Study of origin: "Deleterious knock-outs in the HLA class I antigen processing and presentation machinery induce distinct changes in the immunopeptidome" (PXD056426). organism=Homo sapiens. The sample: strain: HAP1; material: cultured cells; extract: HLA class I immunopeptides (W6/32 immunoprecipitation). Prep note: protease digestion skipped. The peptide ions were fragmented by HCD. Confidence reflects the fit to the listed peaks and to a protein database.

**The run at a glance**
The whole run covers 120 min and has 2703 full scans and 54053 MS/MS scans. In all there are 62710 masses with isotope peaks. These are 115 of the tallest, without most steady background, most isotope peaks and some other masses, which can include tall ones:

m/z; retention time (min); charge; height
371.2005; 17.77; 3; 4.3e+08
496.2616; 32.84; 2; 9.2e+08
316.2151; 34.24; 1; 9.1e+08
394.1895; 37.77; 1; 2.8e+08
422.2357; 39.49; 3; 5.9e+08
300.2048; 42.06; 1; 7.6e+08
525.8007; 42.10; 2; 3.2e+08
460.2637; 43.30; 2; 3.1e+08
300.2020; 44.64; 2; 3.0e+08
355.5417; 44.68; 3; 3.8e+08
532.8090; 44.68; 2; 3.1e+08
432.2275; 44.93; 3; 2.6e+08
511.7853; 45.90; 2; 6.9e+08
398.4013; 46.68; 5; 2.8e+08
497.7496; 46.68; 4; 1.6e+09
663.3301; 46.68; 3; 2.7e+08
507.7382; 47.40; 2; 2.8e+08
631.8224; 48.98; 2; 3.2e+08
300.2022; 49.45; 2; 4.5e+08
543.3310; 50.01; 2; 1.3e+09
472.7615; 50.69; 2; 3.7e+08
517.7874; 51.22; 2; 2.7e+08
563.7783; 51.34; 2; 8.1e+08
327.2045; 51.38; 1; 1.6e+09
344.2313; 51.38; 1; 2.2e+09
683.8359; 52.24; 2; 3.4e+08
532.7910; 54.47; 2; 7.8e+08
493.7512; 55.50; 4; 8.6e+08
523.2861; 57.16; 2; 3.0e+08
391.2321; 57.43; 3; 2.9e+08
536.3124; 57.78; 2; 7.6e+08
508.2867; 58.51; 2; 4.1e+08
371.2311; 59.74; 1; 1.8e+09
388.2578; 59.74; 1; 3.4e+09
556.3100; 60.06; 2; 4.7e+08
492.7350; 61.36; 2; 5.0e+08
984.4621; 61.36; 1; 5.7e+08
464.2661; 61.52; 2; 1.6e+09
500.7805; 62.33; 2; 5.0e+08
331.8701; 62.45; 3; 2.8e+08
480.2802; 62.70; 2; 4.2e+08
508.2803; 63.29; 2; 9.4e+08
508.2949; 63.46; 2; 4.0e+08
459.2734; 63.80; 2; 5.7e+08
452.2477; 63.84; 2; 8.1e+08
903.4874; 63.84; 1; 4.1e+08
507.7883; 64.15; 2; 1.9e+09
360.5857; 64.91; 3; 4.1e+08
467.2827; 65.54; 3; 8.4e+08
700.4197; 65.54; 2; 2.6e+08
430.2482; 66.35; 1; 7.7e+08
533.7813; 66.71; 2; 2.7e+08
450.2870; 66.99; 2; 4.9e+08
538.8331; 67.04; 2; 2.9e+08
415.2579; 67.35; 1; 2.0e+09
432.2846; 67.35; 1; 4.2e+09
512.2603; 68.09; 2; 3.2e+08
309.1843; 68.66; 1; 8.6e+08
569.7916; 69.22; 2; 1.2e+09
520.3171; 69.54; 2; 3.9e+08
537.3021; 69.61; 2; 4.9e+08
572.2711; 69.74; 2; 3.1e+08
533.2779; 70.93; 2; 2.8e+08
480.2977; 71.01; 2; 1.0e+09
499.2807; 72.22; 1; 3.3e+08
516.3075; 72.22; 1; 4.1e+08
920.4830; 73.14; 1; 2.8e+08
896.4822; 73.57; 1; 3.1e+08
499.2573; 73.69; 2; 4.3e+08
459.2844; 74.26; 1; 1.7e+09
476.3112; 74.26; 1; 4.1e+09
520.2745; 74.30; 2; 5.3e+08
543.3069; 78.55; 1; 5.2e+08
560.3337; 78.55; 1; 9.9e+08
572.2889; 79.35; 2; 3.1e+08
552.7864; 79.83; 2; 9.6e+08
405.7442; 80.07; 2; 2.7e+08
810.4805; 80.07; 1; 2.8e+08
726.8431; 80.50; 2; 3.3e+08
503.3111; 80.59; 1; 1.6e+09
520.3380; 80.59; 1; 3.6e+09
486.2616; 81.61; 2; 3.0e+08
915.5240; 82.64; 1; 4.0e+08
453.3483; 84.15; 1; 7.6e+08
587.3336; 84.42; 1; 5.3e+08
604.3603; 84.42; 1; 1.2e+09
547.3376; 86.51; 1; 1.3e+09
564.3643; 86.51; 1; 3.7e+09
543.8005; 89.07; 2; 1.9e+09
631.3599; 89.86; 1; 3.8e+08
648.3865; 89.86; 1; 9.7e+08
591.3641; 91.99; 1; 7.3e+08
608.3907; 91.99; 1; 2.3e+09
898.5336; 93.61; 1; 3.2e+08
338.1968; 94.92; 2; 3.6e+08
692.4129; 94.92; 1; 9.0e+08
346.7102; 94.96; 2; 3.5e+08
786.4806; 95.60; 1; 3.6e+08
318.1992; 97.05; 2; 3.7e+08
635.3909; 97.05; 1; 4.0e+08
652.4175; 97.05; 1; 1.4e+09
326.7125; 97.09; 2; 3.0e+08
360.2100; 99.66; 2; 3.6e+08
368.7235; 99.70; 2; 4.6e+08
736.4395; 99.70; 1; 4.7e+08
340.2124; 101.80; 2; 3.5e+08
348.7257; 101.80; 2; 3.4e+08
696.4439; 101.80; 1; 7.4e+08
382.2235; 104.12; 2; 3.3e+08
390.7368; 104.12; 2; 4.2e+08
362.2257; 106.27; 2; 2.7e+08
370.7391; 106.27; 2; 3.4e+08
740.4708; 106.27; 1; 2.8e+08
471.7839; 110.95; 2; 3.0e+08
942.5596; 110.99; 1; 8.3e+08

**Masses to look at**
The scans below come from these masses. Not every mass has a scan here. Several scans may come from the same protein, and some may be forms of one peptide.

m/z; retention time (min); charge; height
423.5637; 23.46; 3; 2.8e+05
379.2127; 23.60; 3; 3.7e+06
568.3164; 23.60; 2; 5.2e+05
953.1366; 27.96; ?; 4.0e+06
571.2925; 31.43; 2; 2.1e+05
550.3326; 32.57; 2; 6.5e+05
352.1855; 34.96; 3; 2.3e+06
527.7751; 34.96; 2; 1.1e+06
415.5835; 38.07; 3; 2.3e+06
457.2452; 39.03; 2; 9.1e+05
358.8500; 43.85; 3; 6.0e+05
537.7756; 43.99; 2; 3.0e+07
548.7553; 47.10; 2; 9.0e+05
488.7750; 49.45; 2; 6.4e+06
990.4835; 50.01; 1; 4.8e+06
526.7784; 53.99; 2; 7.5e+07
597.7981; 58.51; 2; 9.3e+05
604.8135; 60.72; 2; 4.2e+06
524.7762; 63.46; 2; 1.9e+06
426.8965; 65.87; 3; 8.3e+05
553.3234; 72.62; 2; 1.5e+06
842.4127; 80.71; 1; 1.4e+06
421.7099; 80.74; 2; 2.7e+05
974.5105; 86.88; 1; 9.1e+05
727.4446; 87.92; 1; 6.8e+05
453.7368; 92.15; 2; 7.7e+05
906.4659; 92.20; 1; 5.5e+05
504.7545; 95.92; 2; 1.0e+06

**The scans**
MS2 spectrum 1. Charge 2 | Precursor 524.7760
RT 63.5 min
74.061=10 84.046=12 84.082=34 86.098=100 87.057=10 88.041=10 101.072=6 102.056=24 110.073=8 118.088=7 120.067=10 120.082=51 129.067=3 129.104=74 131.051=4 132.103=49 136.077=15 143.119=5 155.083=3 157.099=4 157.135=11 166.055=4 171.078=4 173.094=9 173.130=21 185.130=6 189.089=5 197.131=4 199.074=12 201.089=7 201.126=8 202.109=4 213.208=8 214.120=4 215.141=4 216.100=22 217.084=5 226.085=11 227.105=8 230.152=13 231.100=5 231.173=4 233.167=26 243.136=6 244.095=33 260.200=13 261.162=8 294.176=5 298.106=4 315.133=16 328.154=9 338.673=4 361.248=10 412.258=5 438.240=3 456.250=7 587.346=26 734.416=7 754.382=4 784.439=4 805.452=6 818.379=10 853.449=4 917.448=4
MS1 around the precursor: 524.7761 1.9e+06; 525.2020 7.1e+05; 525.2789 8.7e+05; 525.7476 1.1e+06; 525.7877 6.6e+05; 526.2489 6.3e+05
Interpretation: NEAFPETKL
How sure: 0.99
Could also be: none found
Fragment ions: {"74.06": "imm T", "84.05": "imm E-H2O", "84.08": "imm K-NH3", "86.10": "imm L/I", "87.06": "a(1)", "102.06": "imm E", "120.08": "imm F", "132.10": "y(1)", "173.09": "EA-CO internal", "201.09": "EA internal", "216.10": "a(2)", "226.09": "b(2)-H2O", "227.11": "PE internal", "230.15": "TK internal", "231.10": "ET internal", "244.10": "b(2)", "260.20": "y(2)", "294.18": "y(5)++", "298.11": "b(3)-NH3", "315.13": "b(3)", "328.15": "PET internal", "361.25": "y(3)", "456.25": "PETK internal", "587.35": "y(5)", "734.42": "y(6)", "805.45": "y(7)", "917.45": "b(8)"}

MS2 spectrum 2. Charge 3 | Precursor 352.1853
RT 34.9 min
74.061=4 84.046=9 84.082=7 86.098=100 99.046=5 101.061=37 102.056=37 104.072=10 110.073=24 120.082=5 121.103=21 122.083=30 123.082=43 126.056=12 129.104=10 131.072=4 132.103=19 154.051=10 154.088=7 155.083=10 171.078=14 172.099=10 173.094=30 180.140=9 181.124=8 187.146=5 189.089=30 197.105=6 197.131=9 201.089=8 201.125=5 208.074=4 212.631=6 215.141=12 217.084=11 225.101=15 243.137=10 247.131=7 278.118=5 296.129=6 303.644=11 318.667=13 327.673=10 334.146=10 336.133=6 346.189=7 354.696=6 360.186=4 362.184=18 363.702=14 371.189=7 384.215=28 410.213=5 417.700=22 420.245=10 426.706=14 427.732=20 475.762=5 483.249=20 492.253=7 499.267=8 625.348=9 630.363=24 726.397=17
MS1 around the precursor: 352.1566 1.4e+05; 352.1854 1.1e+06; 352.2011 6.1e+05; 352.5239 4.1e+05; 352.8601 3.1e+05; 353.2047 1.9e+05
Interpretation: AESHNRIDL
How sure: 0.99
Could also be: none found
Fragment ions: {"84.05": "imm E-H2O", "86.10": "imm L/I", "102.06": "imm E", "110.07": "imm H", "132.10": "y(1)", "173.09": "a(2)", "201.09": "b(2)", "247.13": "y(2)", "384.22": "y(6)++", "427.73": "y(7)++", "483.25": "y(8)-H2O++", "492.25": "y(8)++", "499.27": "NRID internal", "630.36": "y(5)"}

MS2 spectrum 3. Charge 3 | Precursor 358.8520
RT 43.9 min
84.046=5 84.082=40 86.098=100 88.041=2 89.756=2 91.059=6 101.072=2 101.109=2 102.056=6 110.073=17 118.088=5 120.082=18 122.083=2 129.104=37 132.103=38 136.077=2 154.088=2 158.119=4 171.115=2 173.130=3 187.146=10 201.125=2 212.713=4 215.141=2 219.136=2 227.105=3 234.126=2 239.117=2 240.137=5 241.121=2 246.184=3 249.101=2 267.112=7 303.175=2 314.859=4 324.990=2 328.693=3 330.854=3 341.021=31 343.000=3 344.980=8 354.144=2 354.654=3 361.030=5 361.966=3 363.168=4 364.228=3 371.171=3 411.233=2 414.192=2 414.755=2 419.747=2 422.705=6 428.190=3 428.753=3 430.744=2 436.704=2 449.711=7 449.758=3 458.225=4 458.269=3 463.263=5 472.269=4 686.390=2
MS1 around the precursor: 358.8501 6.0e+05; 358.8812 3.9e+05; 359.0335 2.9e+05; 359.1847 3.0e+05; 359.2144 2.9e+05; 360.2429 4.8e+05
Interpretation: HESKENFAL
How sure: 0.90
Could also be: none found
Fragment ions: {"84.05": "imm E-H2O", "84.08": "imm K-NH3", "86.10": "imm L/I", "101.11": "imm K", "102.06": "imm E", "110.07": "imm H", "120.08": "imm F", "132.10": "y(1)", "239.12": "a(2)", "249.10": "b(2)-H2O", "267.11": "b(2)", "354.14": "b(3)", "354.65": "b(6)-NH3++", "363.17": "b(6)++", "428.19": "b(7)-NH3++", "436.70": "b(7)++"}

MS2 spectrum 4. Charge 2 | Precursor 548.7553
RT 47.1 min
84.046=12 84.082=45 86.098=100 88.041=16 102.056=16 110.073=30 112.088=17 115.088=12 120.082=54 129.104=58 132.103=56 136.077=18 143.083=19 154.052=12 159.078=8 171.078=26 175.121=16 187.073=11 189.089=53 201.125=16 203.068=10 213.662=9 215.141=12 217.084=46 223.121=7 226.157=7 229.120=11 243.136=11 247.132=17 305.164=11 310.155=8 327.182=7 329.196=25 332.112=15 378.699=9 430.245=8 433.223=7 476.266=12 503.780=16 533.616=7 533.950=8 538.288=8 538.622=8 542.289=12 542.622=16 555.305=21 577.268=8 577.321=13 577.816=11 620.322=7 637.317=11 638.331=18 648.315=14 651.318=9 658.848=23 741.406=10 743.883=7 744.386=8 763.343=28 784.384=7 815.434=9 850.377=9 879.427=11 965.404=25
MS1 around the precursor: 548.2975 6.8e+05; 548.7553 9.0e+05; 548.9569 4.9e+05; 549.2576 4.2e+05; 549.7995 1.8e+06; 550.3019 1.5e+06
Interpretation: REFGSADSDL
How sure: 0.99
Could also be: none found
Fragment ions: {"84.05": "imm E-H2O", "86.10": "imm L/I", "88.04": "imm D", "102.06": "imm E", "112.09": "imm R-NH3", "120.08": "imm F", "132.10": "y(1)", "229.12": "y(2)-H2O", "247.13": "y(2)", "433.22": "b(3)", "620.32": "a(6)", "648.32": "b(6)", "763.34": "b(7)", "850.38": "b(8)", "965.40": "b(9)"}

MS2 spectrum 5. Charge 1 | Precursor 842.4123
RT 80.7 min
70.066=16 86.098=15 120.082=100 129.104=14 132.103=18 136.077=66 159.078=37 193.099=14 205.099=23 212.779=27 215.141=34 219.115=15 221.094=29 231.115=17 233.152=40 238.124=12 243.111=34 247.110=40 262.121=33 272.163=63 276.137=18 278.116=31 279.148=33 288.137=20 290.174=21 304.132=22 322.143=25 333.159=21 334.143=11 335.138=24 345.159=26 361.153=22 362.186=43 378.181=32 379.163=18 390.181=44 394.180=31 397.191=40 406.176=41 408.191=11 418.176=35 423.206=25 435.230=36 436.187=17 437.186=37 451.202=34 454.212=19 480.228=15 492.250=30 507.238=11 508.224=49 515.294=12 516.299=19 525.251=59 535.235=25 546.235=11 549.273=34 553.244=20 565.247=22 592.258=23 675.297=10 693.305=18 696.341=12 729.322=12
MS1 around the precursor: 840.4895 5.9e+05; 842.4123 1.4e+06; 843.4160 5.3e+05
Interpretation: GAFGGYGTL
How sure: 0.99
Could also be: none found
Fragment ions: {"86.10": "imm L/I", "120.08": "imm F", "132.10": "y(1)", "136.08": "imm Y", "215.14": "y(2)-H2O", "233.15": "y(2)", "262.12": "FGG internal", "272.16": "y(3)-H2O", "276.14": "b(3)", "278.12": "GGY internal", "290.17": "y(3)", "304.13": "YGT-H2O internal", "322.14": "YGT internal", "333.16": "b(4)", "335.14": "GGYG internal", "362.19": "a(5)", "379.16": "GYGT internal", "390.18": "b(5)", "435.23": "y(4)-H2O", "492.25": "y(5)-H2O", "525.25": "a(6)", "535.24": "b(6)-H2O", "549.27": "y(6)-H2O", "553.24": "b(6)", "592.26": "b(7)-H2O", "693.31": "b(8)-H2O", "696.34": "y(7)-H2O"}

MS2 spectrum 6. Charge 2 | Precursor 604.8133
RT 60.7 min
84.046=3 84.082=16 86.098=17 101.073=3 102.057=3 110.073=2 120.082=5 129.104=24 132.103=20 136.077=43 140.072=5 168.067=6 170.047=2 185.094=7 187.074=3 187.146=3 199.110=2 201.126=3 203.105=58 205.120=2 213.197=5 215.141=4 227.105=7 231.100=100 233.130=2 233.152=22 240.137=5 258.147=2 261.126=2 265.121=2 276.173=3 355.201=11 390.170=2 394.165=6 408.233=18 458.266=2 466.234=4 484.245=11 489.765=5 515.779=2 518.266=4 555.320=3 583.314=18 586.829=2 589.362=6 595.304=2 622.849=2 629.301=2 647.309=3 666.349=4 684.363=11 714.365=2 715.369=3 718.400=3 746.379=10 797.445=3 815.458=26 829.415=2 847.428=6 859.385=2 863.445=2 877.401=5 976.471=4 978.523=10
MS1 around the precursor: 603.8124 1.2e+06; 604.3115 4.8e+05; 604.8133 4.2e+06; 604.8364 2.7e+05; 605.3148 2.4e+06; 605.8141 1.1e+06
Interpretation: TEYPEKEVTL
How sure: 0.99
Could also be: none found
Fragment ions: {"84.05": "imm E-H2O", "84.08": "imm K-NH3", "86.10": "imm L/I", "102.06": "imm E", "132.10": "y(1)", "136.08": "imm Y", "199.11": "PE-CO internal", "201.13": "VT internal", "203.11": "a(2)", "215.14": "y(2)-H2O", "227.11": "PE internal", "231.10": "b(2)", "233.13": "YP-CO internal", "233.15": "y(2)", "240.14": "EK-H2O internal", "258.15": "EK internal", "261.13": "YP internal", "355.20": "PEK internal", "390.17": "EYP internal", "394.17": "b(3)", "408.23": "y(7)++", "458.27": "KEVT internal", "484.25": "PEKE internal", "489.77": "y(8)++", "518.27": "YPEK internal", "583.31": "PEKEV internal", "589.36": "y(5)", "684.36": "PEKEVT internal", "718.40": "y(6)", "797.45": "y(7)-H2O", "815.46": "y(7)", "859.39": "b(7)-H2O", "877.40": "b(7)", "976.47": "b(8)", "978.52": "y(8)"}

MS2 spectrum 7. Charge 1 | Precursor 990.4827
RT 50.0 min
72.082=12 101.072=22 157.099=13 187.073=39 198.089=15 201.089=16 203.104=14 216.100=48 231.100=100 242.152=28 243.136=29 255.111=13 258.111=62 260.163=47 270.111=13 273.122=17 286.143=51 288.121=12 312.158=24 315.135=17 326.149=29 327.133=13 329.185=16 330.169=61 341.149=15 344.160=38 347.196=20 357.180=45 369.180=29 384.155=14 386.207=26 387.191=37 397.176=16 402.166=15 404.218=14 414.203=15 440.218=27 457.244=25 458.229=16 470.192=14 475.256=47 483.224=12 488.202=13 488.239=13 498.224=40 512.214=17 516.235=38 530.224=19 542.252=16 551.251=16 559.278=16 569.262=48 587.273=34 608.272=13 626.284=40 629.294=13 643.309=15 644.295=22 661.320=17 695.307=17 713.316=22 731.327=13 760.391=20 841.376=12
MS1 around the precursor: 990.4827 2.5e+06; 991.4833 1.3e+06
Interpretation: TEADAVSGQL
How sure: 0.45
Could also be: TEADAVGSQL (prob. 0.40)
The order of two neighbouring residues is in doubt.
Fragment ions (first sequence): {"72.08": "imm V", "101.07": "imm Q", "203.10": "a(2)", "231.10": "b(2)", "242.15": "y(2)-H2O", "255.11": "SGQ-H2O internal", "258.11": "ADA internal", "260.16": "y(2)", "273.12": "SGQ internal", "357.18": "ADAV internal", "386.21": "y(4)-H2O", "404.22": "y(4)", "470.19": "b(5)-H2O", "488.20": "b(5)", "559.28": "a(6)", "569.26": "b(6)-H2O", "587.27": "b(6)", "713.32": "b(8)-H2O", "731.33": "b(8)", "760.39": "y(8)", "841.38": "b(9)-H2O"}
Further peaks fit a co-eluting peptide: GEVQTESAGI [z=1] - b(2) 187.07, b(3) 286.14, y(4) 347.20, b(4) 414.20, b(6) 644.30

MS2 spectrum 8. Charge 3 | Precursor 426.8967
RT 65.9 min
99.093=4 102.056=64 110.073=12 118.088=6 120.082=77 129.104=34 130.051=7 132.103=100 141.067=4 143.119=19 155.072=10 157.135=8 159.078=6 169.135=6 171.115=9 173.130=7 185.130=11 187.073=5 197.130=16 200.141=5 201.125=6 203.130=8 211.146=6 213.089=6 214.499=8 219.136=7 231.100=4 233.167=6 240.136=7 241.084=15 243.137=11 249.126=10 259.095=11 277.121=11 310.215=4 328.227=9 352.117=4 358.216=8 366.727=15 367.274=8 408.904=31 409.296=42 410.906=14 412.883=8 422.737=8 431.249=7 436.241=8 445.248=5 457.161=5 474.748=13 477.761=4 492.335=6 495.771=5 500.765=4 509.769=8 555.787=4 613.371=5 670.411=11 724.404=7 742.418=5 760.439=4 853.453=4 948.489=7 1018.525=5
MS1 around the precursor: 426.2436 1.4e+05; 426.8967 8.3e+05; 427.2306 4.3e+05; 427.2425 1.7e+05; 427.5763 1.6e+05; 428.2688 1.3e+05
Interpretation: KEKNLFEEEL
How sure: 0.99
Could also be: none found
Fragment ions: {"102.06": "imm E", "120.08": "imm F", "132.10": "y(1)", "240.14": "b(2)-H2O", "243.14": "y(2)-H2O", "436.24": "b(7)-H2O++", "445.25": "b(7)++", "500.77": "b(8)-H2O++", "509.77": "b(8)++", "613.37": "b(5)", "742.42": "b(6)-H2O", "760.44": "b(6)", "1018.53": "b(8)"}

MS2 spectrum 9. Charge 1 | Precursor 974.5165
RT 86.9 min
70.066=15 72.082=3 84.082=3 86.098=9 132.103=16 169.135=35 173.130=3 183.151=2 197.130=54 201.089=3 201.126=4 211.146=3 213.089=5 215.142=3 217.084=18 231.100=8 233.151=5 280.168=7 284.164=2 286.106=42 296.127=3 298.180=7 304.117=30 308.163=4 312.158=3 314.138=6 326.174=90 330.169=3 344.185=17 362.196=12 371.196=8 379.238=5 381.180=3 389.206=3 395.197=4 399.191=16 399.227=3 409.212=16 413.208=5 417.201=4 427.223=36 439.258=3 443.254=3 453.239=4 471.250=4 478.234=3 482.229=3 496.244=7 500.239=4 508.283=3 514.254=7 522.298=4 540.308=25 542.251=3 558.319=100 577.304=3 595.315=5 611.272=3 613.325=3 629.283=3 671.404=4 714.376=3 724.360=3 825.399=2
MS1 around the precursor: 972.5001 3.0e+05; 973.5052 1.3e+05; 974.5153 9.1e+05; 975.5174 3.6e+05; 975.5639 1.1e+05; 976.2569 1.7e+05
Interpretation: SESLPVETL
How sure: 0.99
Could also be: none found
Fragment ions: {"70.07": "imm P", "72.08": "imm V", "86.10": "imm L/I", "132.10": "y(1)", "215.14": "y(2)-H2O", "217.08": "b(2)", "233.15": "y(2)", "280.17": "SLP-H2O internal", "298.18": "SLP internal", "304.12": "b(3)", "308.16": "PVE-H2O internal", "312.16": "ESL-H2O internal", "326.17": "PVE internal", "330.17": "ESL internal", "344.19": "y(3)-H2O", "362.20": "y(3)", "389.21": "a(4)", "399.19": "b(4)-H2O", "417.20": "b(4)", "427.22": "ESLP internal", "439.26": "LPVE internal", "443.25": "y(4)-H2O", "496.24": "b(5)-H2O", "514.25": "b(5)", "540.31": "y(5)-H2O", "558.32": "y(5)", "595.32": "b(6)-H2O", "613.33": "b(6)", "671.40": "y(6)", "724.36": "b(7)-H2O", "825.40": "b(8)-H2O"}

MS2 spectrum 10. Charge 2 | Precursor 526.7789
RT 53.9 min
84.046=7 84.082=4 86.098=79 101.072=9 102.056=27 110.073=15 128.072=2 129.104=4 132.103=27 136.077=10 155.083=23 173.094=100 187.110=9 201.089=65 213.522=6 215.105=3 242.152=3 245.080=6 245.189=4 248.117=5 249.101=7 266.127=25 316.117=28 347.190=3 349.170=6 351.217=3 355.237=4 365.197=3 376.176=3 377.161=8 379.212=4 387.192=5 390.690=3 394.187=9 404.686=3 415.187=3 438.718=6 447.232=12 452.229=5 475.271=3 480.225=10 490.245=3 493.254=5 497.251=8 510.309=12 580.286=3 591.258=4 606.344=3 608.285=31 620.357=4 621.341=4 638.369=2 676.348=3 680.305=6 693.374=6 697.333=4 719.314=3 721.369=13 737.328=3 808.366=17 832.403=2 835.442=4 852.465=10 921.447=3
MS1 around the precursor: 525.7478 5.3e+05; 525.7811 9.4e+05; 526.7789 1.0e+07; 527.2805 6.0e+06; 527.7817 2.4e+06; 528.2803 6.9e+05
Interpretation: AEDVQHQIL
How sure: 0.99
Could also be: none found
Fragment ions: {"84.05": "imm E-H2O", "86.10": "imm L/I", "101.07": "imm Q", "102.06": "imm E", "110.07": "imm H", "132.10": "y(1)", "173.09": "a(2)", "187.11": "DV-CO internal", "201.09": "b(2)", "215.11": "DV internal", "242.15": "QI internal", "245.08": "ED internal", "245.19": "y(2)", "266.13": "QH internal", "316.12": "b(3)", "355.24": "y(3)-H2O", "365.20": "VQH internal", "379.21": "HQI internal", "387.19": "a(4)", "394.19": "QHQ internal", "404.69": "b(7)++", "415.19": "b(4)", "480.23": "DVQH internal", "493.25": "VQHQ internal", "510.31": "y(4)", "621.34": "y(5)-NH3", "638.37": "y(5)", "680.31": "b(6)", "808.37": "b(7)", "835.44": "y(7)-NH3", "852.47": "y(7)", "921.45": "b(8)"}

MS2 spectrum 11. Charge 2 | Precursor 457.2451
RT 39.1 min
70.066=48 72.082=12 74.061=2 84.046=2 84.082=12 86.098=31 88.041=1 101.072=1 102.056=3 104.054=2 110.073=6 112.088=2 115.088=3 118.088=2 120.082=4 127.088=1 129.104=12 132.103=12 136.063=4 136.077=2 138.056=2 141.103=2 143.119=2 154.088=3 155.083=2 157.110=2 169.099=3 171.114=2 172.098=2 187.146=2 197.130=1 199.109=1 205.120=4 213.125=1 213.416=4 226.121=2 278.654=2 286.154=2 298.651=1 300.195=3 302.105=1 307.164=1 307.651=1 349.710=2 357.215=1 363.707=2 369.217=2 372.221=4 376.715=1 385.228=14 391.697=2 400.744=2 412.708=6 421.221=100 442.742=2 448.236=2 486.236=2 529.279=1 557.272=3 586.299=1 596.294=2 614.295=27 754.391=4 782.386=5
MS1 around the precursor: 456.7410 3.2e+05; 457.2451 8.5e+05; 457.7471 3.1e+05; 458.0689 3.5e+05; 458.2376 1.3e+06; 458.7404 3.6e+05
Interpretation: REEAAGPAL
How sure: 0.99
Could also be: none found
Fragment ions: {"70.07": "imm P", "84.05": "imm E-H2O", "86.10": "imm L/I", "102.06": "imm E", "112.09": "imm R-NH3", "132.10": "y(1)", "226.12": "AGP internal", "286.15": "b(2)", "300.20": "y(3)", "307.65": "b(6)++", "357.22": "y(4)", "391.70": "b(8)++", "448.24": "precursor-H2O++", "486.24": "b(4)", "529.28": "a(5)", "557.27": "b(5)", "586.30": "a(6)", "614.30": "b(6)", "754.39": "a(8)", "782.39": "b(8)"}

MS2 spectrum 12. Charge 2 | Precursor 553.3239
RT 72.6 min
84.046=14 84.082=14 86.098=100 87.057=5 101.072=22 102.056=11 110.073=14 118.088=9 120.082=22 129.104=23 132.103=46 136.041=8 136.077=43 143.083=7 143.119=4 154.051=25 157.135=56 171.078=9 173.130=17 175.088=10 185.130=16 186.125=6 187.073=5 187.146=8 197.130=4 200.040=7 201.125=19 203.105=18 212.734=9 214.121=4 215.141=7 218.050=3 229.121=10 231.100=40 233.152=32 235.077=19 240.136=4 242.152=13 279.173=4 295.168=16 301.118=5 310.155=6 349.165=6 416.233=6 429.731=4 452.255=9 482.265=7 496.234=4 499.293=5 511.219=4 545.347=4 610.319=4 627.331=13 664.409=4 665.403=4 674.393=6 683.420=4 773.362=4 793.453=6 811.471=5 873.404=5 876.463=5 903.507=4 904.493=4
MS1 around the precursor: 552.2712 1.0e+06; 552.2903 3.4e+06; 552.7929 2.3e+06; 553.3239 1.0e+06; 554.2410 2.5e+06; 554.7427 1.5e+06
Interpretation: ALQEKLQYL
How sure: 0.99
Could also be: none found
Fragment ions: {"84.05": "imm E-H2O", "84.08": "imm K-NH3", "86.10": "imm L/I", "101.07": "imm Q", "102.06": "imm E", "132.10": "y(1)", "136.08": "imm Y", "157.14": "a(2)", "185.13": "b(2)", "295.17": "y(2)", "452.26": "y(7)-H2O++", "499.29": "LQEK internal", "664.41": "y(5)", "665.40": "b(6)-H2O", "683.42": "b(6)", "793.45": "y(6)", "811.47": "b(7)", "903.51": "y(7)-H2O", "904.49": "y(7)-NH3"}

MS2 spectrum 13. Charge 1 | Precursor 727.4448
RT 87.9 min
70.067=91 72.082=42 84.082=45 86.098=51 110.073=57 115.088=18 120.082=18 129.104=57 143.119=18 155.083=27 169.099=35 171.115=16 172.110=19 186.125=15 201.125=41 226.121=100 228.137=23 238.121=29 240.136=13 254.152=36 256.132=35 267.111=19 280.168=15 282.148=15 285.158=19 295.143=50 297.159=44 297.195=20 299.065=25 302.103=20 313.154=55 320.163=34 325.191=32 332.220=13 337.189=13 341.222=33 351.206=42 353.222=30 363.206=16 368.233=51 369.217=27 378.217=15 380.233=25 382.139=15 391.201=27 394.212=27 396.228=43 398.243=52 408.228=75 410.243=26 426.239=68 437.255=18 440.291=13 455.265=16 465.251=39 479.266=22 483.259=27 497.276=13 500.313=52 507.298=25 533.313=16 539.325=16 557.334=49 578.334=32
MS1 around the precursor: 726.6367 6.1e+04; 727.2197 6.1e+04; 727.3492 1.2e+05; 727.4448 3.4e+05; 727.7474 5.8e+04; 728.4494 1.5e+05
Interpretation: AVGPASIL
How sure: 0.95
Could also be: none found
Fragment ions: {"70.07": "imm P", "72.08": "imm V", "86.10": "imm L/I", "143.12": "a(2)", "171.12": "b(2)", "226.12": "GPA internal", "228.14": "b(3)", "238.12": "PAS-H2O internal", "254.15": "VGP internal", "256.13": "PAS internal", "297.20": "a(4)", "313.15": "GPAS internal", "325.19": "b(4)", "332.22": "y(3)", "368.23": "a(5)", "369.22": "PASI internal", "378.22": "b(5)-H2O", "396.23": "b(5)", "455.27": "a(6)", "465.25": "b(6)-H2O", "483.26": "b(6)", "500.31": "y(5)", "539.33": "y(6)-H2O", "557.33": "y(6)", "578.33": "b(7)-H2O"}

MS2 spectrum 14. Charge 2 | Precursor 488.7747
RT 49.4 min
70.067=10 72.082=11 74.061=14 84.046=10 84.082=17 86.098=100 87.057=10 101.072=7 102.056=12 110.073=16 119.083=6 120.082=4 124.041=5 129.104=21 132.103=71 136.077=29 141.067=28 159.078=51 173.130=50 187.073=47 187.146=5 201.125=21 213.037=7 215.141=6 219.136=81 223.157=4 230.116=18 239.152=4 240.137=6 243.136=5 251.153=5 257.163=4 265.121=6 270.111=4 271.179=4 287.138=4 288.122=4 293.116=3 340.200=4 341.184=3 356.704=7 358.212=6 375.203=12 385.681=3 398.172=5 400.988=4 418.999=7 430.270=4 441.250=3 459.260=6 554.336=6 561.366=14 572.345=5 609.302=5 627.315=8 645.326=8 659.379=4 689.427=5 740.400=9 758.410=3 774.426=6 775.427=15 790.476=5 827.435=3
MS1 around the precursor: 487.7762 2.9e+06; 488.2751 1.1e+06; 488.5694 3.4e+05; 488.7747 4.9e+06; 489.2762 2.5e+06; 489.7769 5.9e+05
Interpretation: GETQKTISL
How sure: 0.99
Could also be: none found
Fragment ions: {"74.06": "imm T", "84.05": "imm E-H2O", "84.08": "imm K-NH3", "86.10": "imm L/I", "101.07": "imm Q", "102.06": "imm E", "132.10": "y(1)", "159.08": "a(2)", "187.07": "b(2)", "187.15": "TI-CO internal", "201.13": "y(2)-H2O", "215.14": "TI internal", "219.14": "y(2)", "230.12": "TQ internal", "257.16": "QK internal", "270.11": "b(3)-H2O", "288.12": "b(3)", "340.20": "TQK-H2O internal", "358.21": "TQK internal", "398.17": "b(4)-H2O", "430.27": "KTIS internal", "459.26": "TQKT internal", "561.37": "y(5)", "627.32": "b(6)-H2O", "645.33": "b(6)", "689.43": "y(6)", "740.40": "b(7)-H2O", "758.41": "b(7)", "790.48": "y(7)", "827.44": "b(8)-H2O"}

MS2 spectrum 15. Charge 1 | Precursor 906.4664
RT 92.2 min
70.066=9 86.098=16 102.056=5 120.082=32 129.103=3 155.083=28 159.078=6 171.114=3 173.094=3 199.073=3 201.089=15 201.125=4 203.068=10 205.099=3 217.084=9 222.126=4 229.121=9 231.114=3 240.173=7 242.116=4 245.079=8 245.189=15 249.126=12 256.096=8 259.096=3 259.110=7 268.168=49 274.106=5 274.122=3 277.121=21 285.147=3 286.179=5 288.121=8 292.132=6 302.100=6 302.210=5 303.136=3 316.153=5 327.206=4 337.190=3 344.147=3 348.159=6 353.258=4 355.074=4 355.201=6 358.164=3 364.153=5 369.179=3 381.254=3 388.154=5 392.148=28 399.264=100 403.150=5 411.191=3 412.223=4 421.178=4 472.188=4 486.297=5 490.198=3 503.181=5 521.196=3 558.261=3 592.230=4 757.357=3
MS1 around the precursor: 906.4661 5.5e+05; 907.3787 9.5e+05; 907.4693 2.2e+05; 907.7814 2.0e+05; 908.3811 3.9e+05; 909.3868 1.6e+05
Interpretation: SEFGSPGLL
How sure: 0.99
Could also be: none found
Fragment ions: {"70.07": "imm P", "86.10": "imm L/I", "102.06": "imm E", "120.08": "imm F", "217.08": "b(2)", "242.12": "GSP internal", "245.19": "y(2)", "268.17": "PGL internal", "274.12": "FGS-H2O internal", "292.13": "FGS internal", "302.21": "y(3)", "355.20": "SPGL internal", "364.15": "b(3)", "381.25": "y(4)-H2O", "399.26": "y(4)", "421.18": "b(4)", "486.30": "y(5)", "490.20": "b(5)-H2O", "757.36": "b(8)-H2O"}

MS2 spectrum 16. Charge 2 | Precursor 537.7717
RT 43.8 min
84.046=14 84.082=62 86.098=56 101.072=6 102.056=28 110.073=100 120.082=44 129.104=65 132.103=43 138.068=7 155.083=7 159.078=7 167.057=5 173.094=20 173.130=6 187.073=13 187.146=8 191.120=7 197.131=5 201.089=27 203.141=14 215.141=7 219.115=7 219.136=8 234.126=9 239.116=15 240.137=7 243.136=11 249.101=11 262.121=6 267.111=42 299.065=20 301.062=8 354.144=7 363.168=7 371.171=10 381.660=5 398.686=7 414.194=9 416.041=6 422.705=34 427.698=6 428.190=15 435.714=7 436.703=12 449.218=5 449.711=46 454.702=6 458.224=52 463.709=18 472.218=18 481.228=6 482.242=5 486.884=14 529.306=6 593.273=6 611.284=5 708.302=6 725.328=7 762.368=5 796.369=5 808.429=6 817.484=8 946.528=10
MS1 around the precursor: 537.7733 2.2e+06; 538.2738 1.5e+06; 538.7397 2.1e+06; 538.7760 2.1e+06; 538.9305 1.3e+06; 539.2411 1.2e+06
Same neutral mass as scan 3, at another charge and at about the same time. Shared peaks include scan 3's b(2), b(3), b(6)++, b(7)++ and y(1).
Interpretation: HESKENFAL
How sure: 0.99
Could also be: none found
Fragment ions: {"84.05": "imm E-H2O", "84.08": "imm K-NH3", "86.10": "imm L/I", "102.06": "imm E", "110.07": "imm H", "120.08": "imm F", "132.10": "y(1)", "191.12": "FA-CO internal", "203.14": "y(2)", "219.12": "FA internal", "234.13": "NF-CO internal", "239.12": "a(2)", "249.10": "b(2)-H2O", "262.12": "NF internal", "267.11": "b(2)", "354.14": "b(3)", "363.17": "b(6)++", "427.70": "b(7)-H2O++", "428.19": "b(7)-NH3++", "436.70": "b(7)++", "463.71": "b(8)-NH3++", "472.22": "b(8)++", "482.24": "b(4)", "593.27": "b(5)-H2O", "611.28": "b(5)", "708.30": "b(6)-NH3", "725.33": "b(6)", "808.43": "y(7)"}

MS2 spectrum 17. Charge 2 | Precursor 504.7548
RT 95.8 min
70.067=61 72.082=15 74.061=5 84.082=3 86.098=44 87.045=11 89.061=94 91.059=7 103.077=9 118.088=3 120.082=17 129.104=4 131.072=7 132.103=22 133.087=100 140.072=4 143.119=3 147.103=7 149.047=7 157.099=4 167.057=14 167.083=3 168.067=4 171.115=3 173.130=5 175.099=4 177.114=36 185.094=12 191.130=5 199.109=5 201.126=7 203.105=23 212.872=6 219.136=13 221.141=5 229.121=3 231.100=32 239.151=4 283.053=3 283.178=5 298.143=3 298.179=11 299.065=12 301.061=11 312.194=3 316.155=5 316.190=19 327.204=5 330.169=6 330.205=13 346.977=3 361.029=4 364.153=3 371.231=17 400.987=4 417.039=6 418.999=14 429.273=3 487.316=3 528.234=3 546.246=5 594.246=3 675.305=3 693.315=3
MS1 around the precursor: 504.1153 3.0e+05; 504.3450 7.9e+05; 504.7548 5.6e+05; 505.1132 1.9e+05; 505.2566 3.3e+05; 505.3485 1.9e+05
Interpretation: TEVTDFPSL
How sure: 0.99
Could also be: none found
Fragment ions: {"70.07": "imm P", "72.08": "imm V", "74.06": "a(1)", "86.10": "imm L/I", "120.08": "imm F", "132.10": "y(1)", "201.13": "y(2)-H2O", "203.11": "a(2)", "219.14": "y(2)", "231.10": "b(2)", "298.14": "VTD-H2O internal", "298.18": "y(3)-H2O", "316.16": "VTD internal", "316.19": "y(3)", "330.17": "b(3)", "364.15": "TDF internal", "528.23": "b(5)-H2O", "546.25": "b(5)", "675.31": "b(6)-H2O", "693.32": "b(6)"}

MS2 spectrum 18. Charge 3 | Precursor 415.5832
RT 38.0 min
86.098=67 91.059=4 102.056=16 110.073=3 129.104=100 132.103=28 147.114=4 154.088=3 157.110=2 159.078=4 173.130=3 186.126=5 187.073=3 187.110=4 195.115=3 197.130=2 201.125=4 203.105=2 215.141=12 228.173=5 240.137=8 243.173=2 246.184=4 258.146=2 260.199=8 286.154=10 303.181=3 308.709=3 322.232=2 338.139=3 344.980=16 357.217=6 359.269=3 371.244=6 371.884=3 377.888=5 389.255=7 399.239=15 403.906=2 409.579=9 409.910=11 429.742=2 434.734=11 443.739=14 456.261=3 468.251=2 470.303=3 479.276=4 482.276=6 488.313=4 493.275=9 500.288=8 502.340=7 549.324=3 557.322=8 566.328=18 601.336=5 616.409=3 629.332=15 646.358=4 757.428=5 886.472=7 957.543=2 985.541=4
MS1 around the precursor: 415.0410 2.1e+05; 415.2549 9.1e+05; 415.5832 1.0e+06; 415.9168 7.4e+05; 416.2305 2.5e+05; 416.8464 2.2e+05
Interpretation: REITEKEVKL
How sure: 0.99
Could also be: none found
Fragment ions: {"86.10": "imm L/I", "102.06": "imm E", "132.10": "y(1)", "197.13": "IT-H2O internal", "215.14": "IT internal", "228.17": "VK internal", "240.14": "EK-H2O internal", "243.17": "y(2)-NH3", "258.15": "EK internal", "260.20": "y(2)", "286.15": "b(2)", "308.71": "y(5)++", "357.22": "KEV internal", "359.27": "y(3)", "371.24": "a(3)", "399.24": "b(3)", "409.58": "precursor-H2O+++", "409.91": "precursor-NH3+++", "434.73": "b(7)-H2O++", "443.74": "b(7)++", "470.30": "y(4)-H2O", "482.28": "b(4)-H2O", "488.31": "y(4)", "493.28": "b(8)++", "500.29": "b(4)", "557.32": "b(9)++", "601.34": "a(5)", "616.41": "y(5)", "629.33": "b(5)", "757.43": "b(6)", "886.47": "b(7)", "957.54": "a(8)", "985.54": "b(8)"}

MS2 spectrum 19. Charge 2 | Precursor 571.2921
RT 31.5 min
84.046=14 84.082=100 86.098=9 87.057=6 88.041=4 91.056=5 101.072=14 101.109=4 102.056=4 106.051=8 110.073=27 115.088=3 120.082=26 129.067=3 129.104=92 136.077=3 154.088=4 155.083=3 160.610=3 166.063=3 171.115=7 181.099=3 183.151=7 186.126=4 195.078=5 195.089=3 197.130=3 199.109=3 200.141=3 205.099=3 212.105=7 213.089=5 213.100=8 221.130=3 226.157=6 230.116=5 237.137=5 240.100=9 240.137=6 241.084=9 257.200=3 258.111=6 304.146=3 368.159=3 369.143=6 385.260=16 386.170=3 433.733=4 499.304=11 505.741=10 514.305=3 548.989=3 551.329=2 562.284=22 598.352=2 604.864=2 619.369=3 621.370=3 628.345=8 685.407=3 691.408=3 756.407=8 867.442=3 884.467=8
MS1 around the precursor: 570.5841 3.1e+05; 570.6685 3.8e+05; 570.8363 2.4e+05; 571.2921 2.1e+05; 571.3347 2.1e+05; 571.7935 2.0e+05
Interpretation: QEQQENPRL
How sure: 0.99
Could also be: none found
Fragment ions: {"84.05": "imm E-H2O", "86.10": "imm L/I", "87.06": "imm N", "101.07": "a(1)", "102.06": "imm E", "230.12": "a(2)", "240.10": "b(2)-H2O", "241.08": "b(2)-NH3", "258.11": "b(2)", "368.16": "b(3)-H2O", "369.14": "b(3)-NH3", "385.26": "y(3)", "386.17": "b(3)", "433.73": "y(7)-H2O++", "499.30": "y(4)", "505.74": "b(8)++", "562.28": "precursor-H2O++", "628.35": "y(5)", "756.41": "y(6)", "867.44": "y(7)-NH3", "884.47": "y(7)"}

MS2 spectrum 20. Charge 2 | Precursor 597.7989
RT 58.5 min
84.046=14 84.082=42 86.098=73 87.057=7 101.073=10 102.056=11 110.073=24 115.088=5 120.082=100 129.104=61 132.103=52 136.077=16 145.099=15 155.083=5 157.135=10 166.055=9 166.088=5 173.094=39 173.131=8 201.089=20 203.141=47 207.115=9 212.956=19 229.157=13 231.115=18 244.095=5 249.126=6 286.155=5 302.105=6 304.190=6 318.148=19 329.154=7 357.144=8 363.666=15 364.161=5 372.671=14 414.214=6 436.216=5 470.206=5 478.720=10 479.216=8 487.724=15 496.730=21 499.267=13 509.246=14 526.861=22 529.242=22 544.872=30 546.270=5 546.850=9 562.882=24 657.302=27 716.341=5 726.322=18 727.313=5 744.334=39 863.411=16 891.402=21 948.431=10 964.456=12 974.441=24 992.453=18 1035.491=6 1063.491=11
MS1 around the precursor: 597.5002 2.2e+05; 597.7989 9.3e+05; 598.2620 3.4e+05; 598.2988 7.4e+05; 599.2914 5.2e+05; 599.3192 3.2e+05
Interpretation: REQDQSFTAL
How sure: 0.99
Could also be: none found
Fragment ions: {"84.05": "imm E-H2O", "86.10": "imm L/I", "101.07": "imm Q", "102.06": "imm E", "120.08": "imm F", "132.10": "y(1)", "145.10": "TA-CO internal", "155.08": "TA-H2O internal", "173.09": "TA internal", "203.14": "y(2)", "231.12": "FT-H2O internal", "244.10": "QD internal", "249.13": "FT internal", "286.16": "b(2)", "304.19": "y(3)", "329.15": "b(5)++", "363.67": "b(6)-H2O++", "364.16": "b(6)-NH3++", "372.67": "b(6)++", "414.21": "b(3)", "487.72": "b(8)-H2O++", "496.73": "b(8)++", "529.24": "b(4)", "657.30": "b(5)", "716.34": "a(6)", "726.32": "b(6)-H2O", "727.31": "b(6)-NH3", "744.33": "b(6)", "863.41": "a(7)", "891.40": "b(7)", "964.46": "a(8)", "974.44": "b(8)-H2O", "992.45": "b(8)", "1035.49": "a(9)", "1063.49": "b(9)"}

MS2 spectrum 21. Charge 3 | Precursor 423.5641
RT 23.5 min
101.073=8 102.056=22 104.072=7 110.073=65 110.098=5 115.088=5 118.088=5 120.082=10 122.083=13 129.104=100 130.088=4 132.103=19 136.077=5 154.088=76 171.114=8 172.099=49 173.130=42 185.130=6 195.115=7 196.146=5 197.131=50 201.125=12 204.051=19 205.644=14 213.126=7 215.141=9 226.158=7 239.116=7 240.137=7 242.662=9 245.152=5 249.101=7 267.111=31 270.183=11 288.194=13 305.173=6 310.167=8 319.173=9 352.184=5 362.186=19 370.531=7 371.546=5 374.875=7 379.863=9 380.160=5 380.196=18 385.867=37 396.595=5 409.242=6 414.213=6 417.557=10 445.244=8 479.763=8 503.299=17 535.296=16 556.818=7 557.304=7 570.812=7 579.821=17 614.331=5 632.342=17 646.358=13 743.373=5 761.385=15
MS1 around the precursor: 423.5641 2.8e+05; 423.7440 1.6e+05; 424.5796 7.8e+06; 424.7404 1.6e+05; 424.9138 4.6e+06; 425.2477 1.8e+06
Interpretation: HELKEENRTL
How sure: 0.99
Could also be: none found
Fragment ions: {"102.06": "imm E", "110.07": "imm H", "132.10": "y(1)", "215.14": "y(2)-H2O", "239.12": "a(2)", "249.10": "b(2)-H2O", "267.11": "b(2)", "310.17": "b(5)-H2O++", "319.17": "b(5)++", "362.19": "b(3)-H2O", "380.20": "b(3)", "417.56": "precursor-H2O+++", "445.24": "y(7)++", "503.30": "y(4)", "557.30": "y(9)-H2O++", "614.33": "y(5)-H2O", "632.34": "y(5)", "743.37": "y(6)-H2O", "761.39": "y(6)"}

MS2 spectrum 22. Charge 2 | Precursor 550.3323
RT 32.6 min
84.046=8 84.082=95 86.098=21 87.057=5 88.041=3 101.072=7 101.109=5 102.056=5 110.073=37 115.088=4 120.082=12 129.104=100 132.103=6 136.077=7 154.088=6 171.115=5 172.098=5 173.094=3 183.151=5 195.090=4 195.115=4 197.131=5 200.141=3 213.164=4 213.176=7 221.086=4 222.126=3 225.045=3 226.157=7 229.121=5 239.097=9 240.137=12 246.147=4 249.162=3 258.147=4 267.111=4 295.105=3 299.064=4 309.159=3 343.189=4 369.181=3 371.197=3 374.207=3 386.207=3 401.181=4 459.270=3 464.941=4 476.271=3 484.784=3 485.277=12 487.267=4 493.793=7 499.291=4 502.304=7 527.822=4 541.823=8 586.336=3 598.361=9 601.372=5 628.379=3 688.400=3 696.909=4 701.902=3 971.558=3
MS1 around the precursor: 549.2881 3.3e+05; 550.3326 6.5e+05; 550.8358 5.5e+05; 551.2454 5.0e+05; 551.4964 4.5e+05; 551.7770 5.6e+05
Interpretation: KEQIVKQNL
How sure: 0.99
Could also be: none found
Fragment ions: {"84.05": "imm E-H2O", "84.08": "imm K-NH3", "86.10": "imm L/I", "87.06": "imm N", "101.07": "imm Q", "101.11": "a(1)", "102.06": "imm E", "132.10": "y(1)", "229.12": "y(2)-NH3", "240.14": "b(2)-H2O", "246.15": "y(2)", "258.15": "b(2)", "369.18": "b(3)-NH3", "371.20": "EQI internal", "374.21": "y(3)", "386.21": "b(3)", "476.27": "b(8)-NH3++", "484.78": "b(8)++", "485.28": "y(4)-NH3", "499.29": "b(4)", "502.30": "y(4)", "541.82": "precursor-NH3++", "598.36": "b(5)", "601.37": "y(5)", "971.56": "y(8)"}

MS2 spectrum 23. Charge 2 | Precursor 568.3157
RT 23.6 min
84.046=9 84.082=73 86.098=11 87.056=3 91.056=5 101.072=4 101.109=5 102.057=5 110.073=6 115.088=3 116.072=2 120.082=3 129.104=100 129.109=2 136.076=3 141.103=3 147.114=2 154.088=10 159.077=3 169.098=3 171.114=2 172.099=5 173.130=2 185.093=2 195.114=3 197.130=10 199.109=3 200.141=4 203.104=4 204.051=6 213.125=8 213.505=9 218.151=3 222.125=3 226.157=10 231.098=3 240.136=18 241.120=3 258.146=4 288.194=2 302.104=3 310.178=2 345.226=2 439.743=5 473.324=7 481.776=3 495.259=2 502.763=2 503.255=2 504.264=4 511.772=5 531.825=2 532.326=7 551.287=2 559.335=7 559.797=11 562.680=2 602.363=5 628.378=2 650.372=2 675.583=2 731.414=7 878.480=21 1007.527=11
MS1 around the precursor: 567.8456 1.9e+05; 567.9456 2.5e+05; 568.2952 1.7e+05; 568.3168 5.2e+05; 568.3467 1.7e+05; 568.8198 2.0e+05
Interpretation: KEFEEKRGL
How sure: 0.99
Could also be: none found
Fragment ions: {"84.05": "imm E-H2O", "84.08": "imm K-NH3", "86.10": "imm L/I", "101.11": "a(1)", "102.06": "imm E", "120.08": "imm F", "171.11": "y(2)-H2O", "240.14": "b(2)-H2O", "241.12": "b(2)-NH3", "258.15": "b(2)", "345.23": "y(3)", "439.74": "y(7)++", "473.32": "y(4)", "495.26": "y(8)-H2O++", "502.76": "b(8)++", "504.26": "y(8)++", "559.80": "precursor-NH3++", "602.36": "y(5)", "731.41": "y(6)", "878.48": "y(7)", "1007.53": "y(8)"}

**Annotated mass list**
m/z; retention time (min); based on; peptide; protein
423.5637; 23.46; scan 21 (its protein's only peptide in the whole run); HELKEENRTL; HPS3 (rests on one peptide)
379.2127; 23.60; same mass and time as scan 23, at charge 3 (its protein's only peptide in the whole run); KEFEEKRGL; BLOC1S5 (rests on one peptide)
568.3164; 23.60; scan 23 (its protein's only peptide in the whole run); KEFEEKRGL; BLOC1S5 (rests on one peptide)
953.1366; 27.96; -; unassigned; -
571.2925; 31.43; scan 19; QEQQENPRL; EVI5L
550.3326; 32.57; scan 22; KEQIVKQNL; KLHL8
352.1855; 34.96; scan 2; AESHNRIDL; KLHL8
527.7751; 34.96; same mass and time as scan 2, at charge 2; AESHNRIDL; KLHL8
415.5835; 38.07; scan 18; REITEKEVKL; CAMSAP1
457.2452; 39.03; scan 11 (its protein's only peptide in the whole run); REEAAGPAL; PLCD1 (rests on one peptide)
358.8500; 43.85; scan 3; HESKENFAL; HMMR
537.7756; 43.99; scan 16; HESKENFAL; HMMR
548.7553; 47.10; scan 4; REFGSADSDL; UTP6
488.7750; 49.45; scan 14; GETQKTISL; ASCC3
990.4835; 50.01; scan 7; TEADAVSGQL (only a guess); LRRC47, if the peptide is right
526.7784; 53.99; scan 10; AEDVQHQIL; HMMR
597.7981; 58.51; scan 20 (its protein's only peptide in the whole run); REQDQSFTAL; IKBKB (rests on one peptide)
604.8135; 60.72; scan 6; TEYPEKEVTL; AIFM2
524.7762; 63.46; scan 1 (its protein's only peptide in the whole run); NEAFPETKL; ATP5PD (rests on one peptide)
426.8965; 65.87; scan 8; KEKNLFEEEL; HMMR
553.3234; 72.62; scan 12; ALQEKLQYL; EVI5L
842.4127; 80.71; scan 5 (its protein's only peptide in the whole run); GAFGGYGTL; MAGED4 (rests on one peptide)
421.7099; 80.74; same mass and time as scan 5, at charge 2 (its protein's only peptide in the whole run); GAFGGYGTL; MAGED4 (rests on one peptide)
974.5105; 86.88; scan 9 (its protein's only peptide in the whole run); SESLPVETL; PBXIP1 (rests on one peptide)
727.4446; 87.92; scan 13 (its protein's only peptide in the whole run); AVGPASIL; ZRANB2 (rests on one peptide)
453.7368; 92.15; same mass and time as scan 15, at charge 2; SEFGSPGLL; MAP1S
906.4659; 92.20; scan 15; SEFGSPGLL; MAP1S
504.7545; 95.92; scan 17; TEVTDFPSL; ALMS1

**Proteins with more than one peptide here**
- Scans 2 and 22: 2 peptides of Kelch-like protein 8 (KLHL8, Q9P2G9). These scans cover residues 176-184 and 272-280 of its 620 residues.
- Scans 3, 8, 10 and 16: 3 peptides of Hyaluronan mediated motility receptor (HMMR, O75330). These scans cover residues 369-378, 491-499 and 693-701 of its 724 residues.
- Scans 12 and 19: 2 peptides of EVI5-like protein (EVI5L, Q96CN4). These scans cover residues 444-452 and 606-614 of its 794 residues.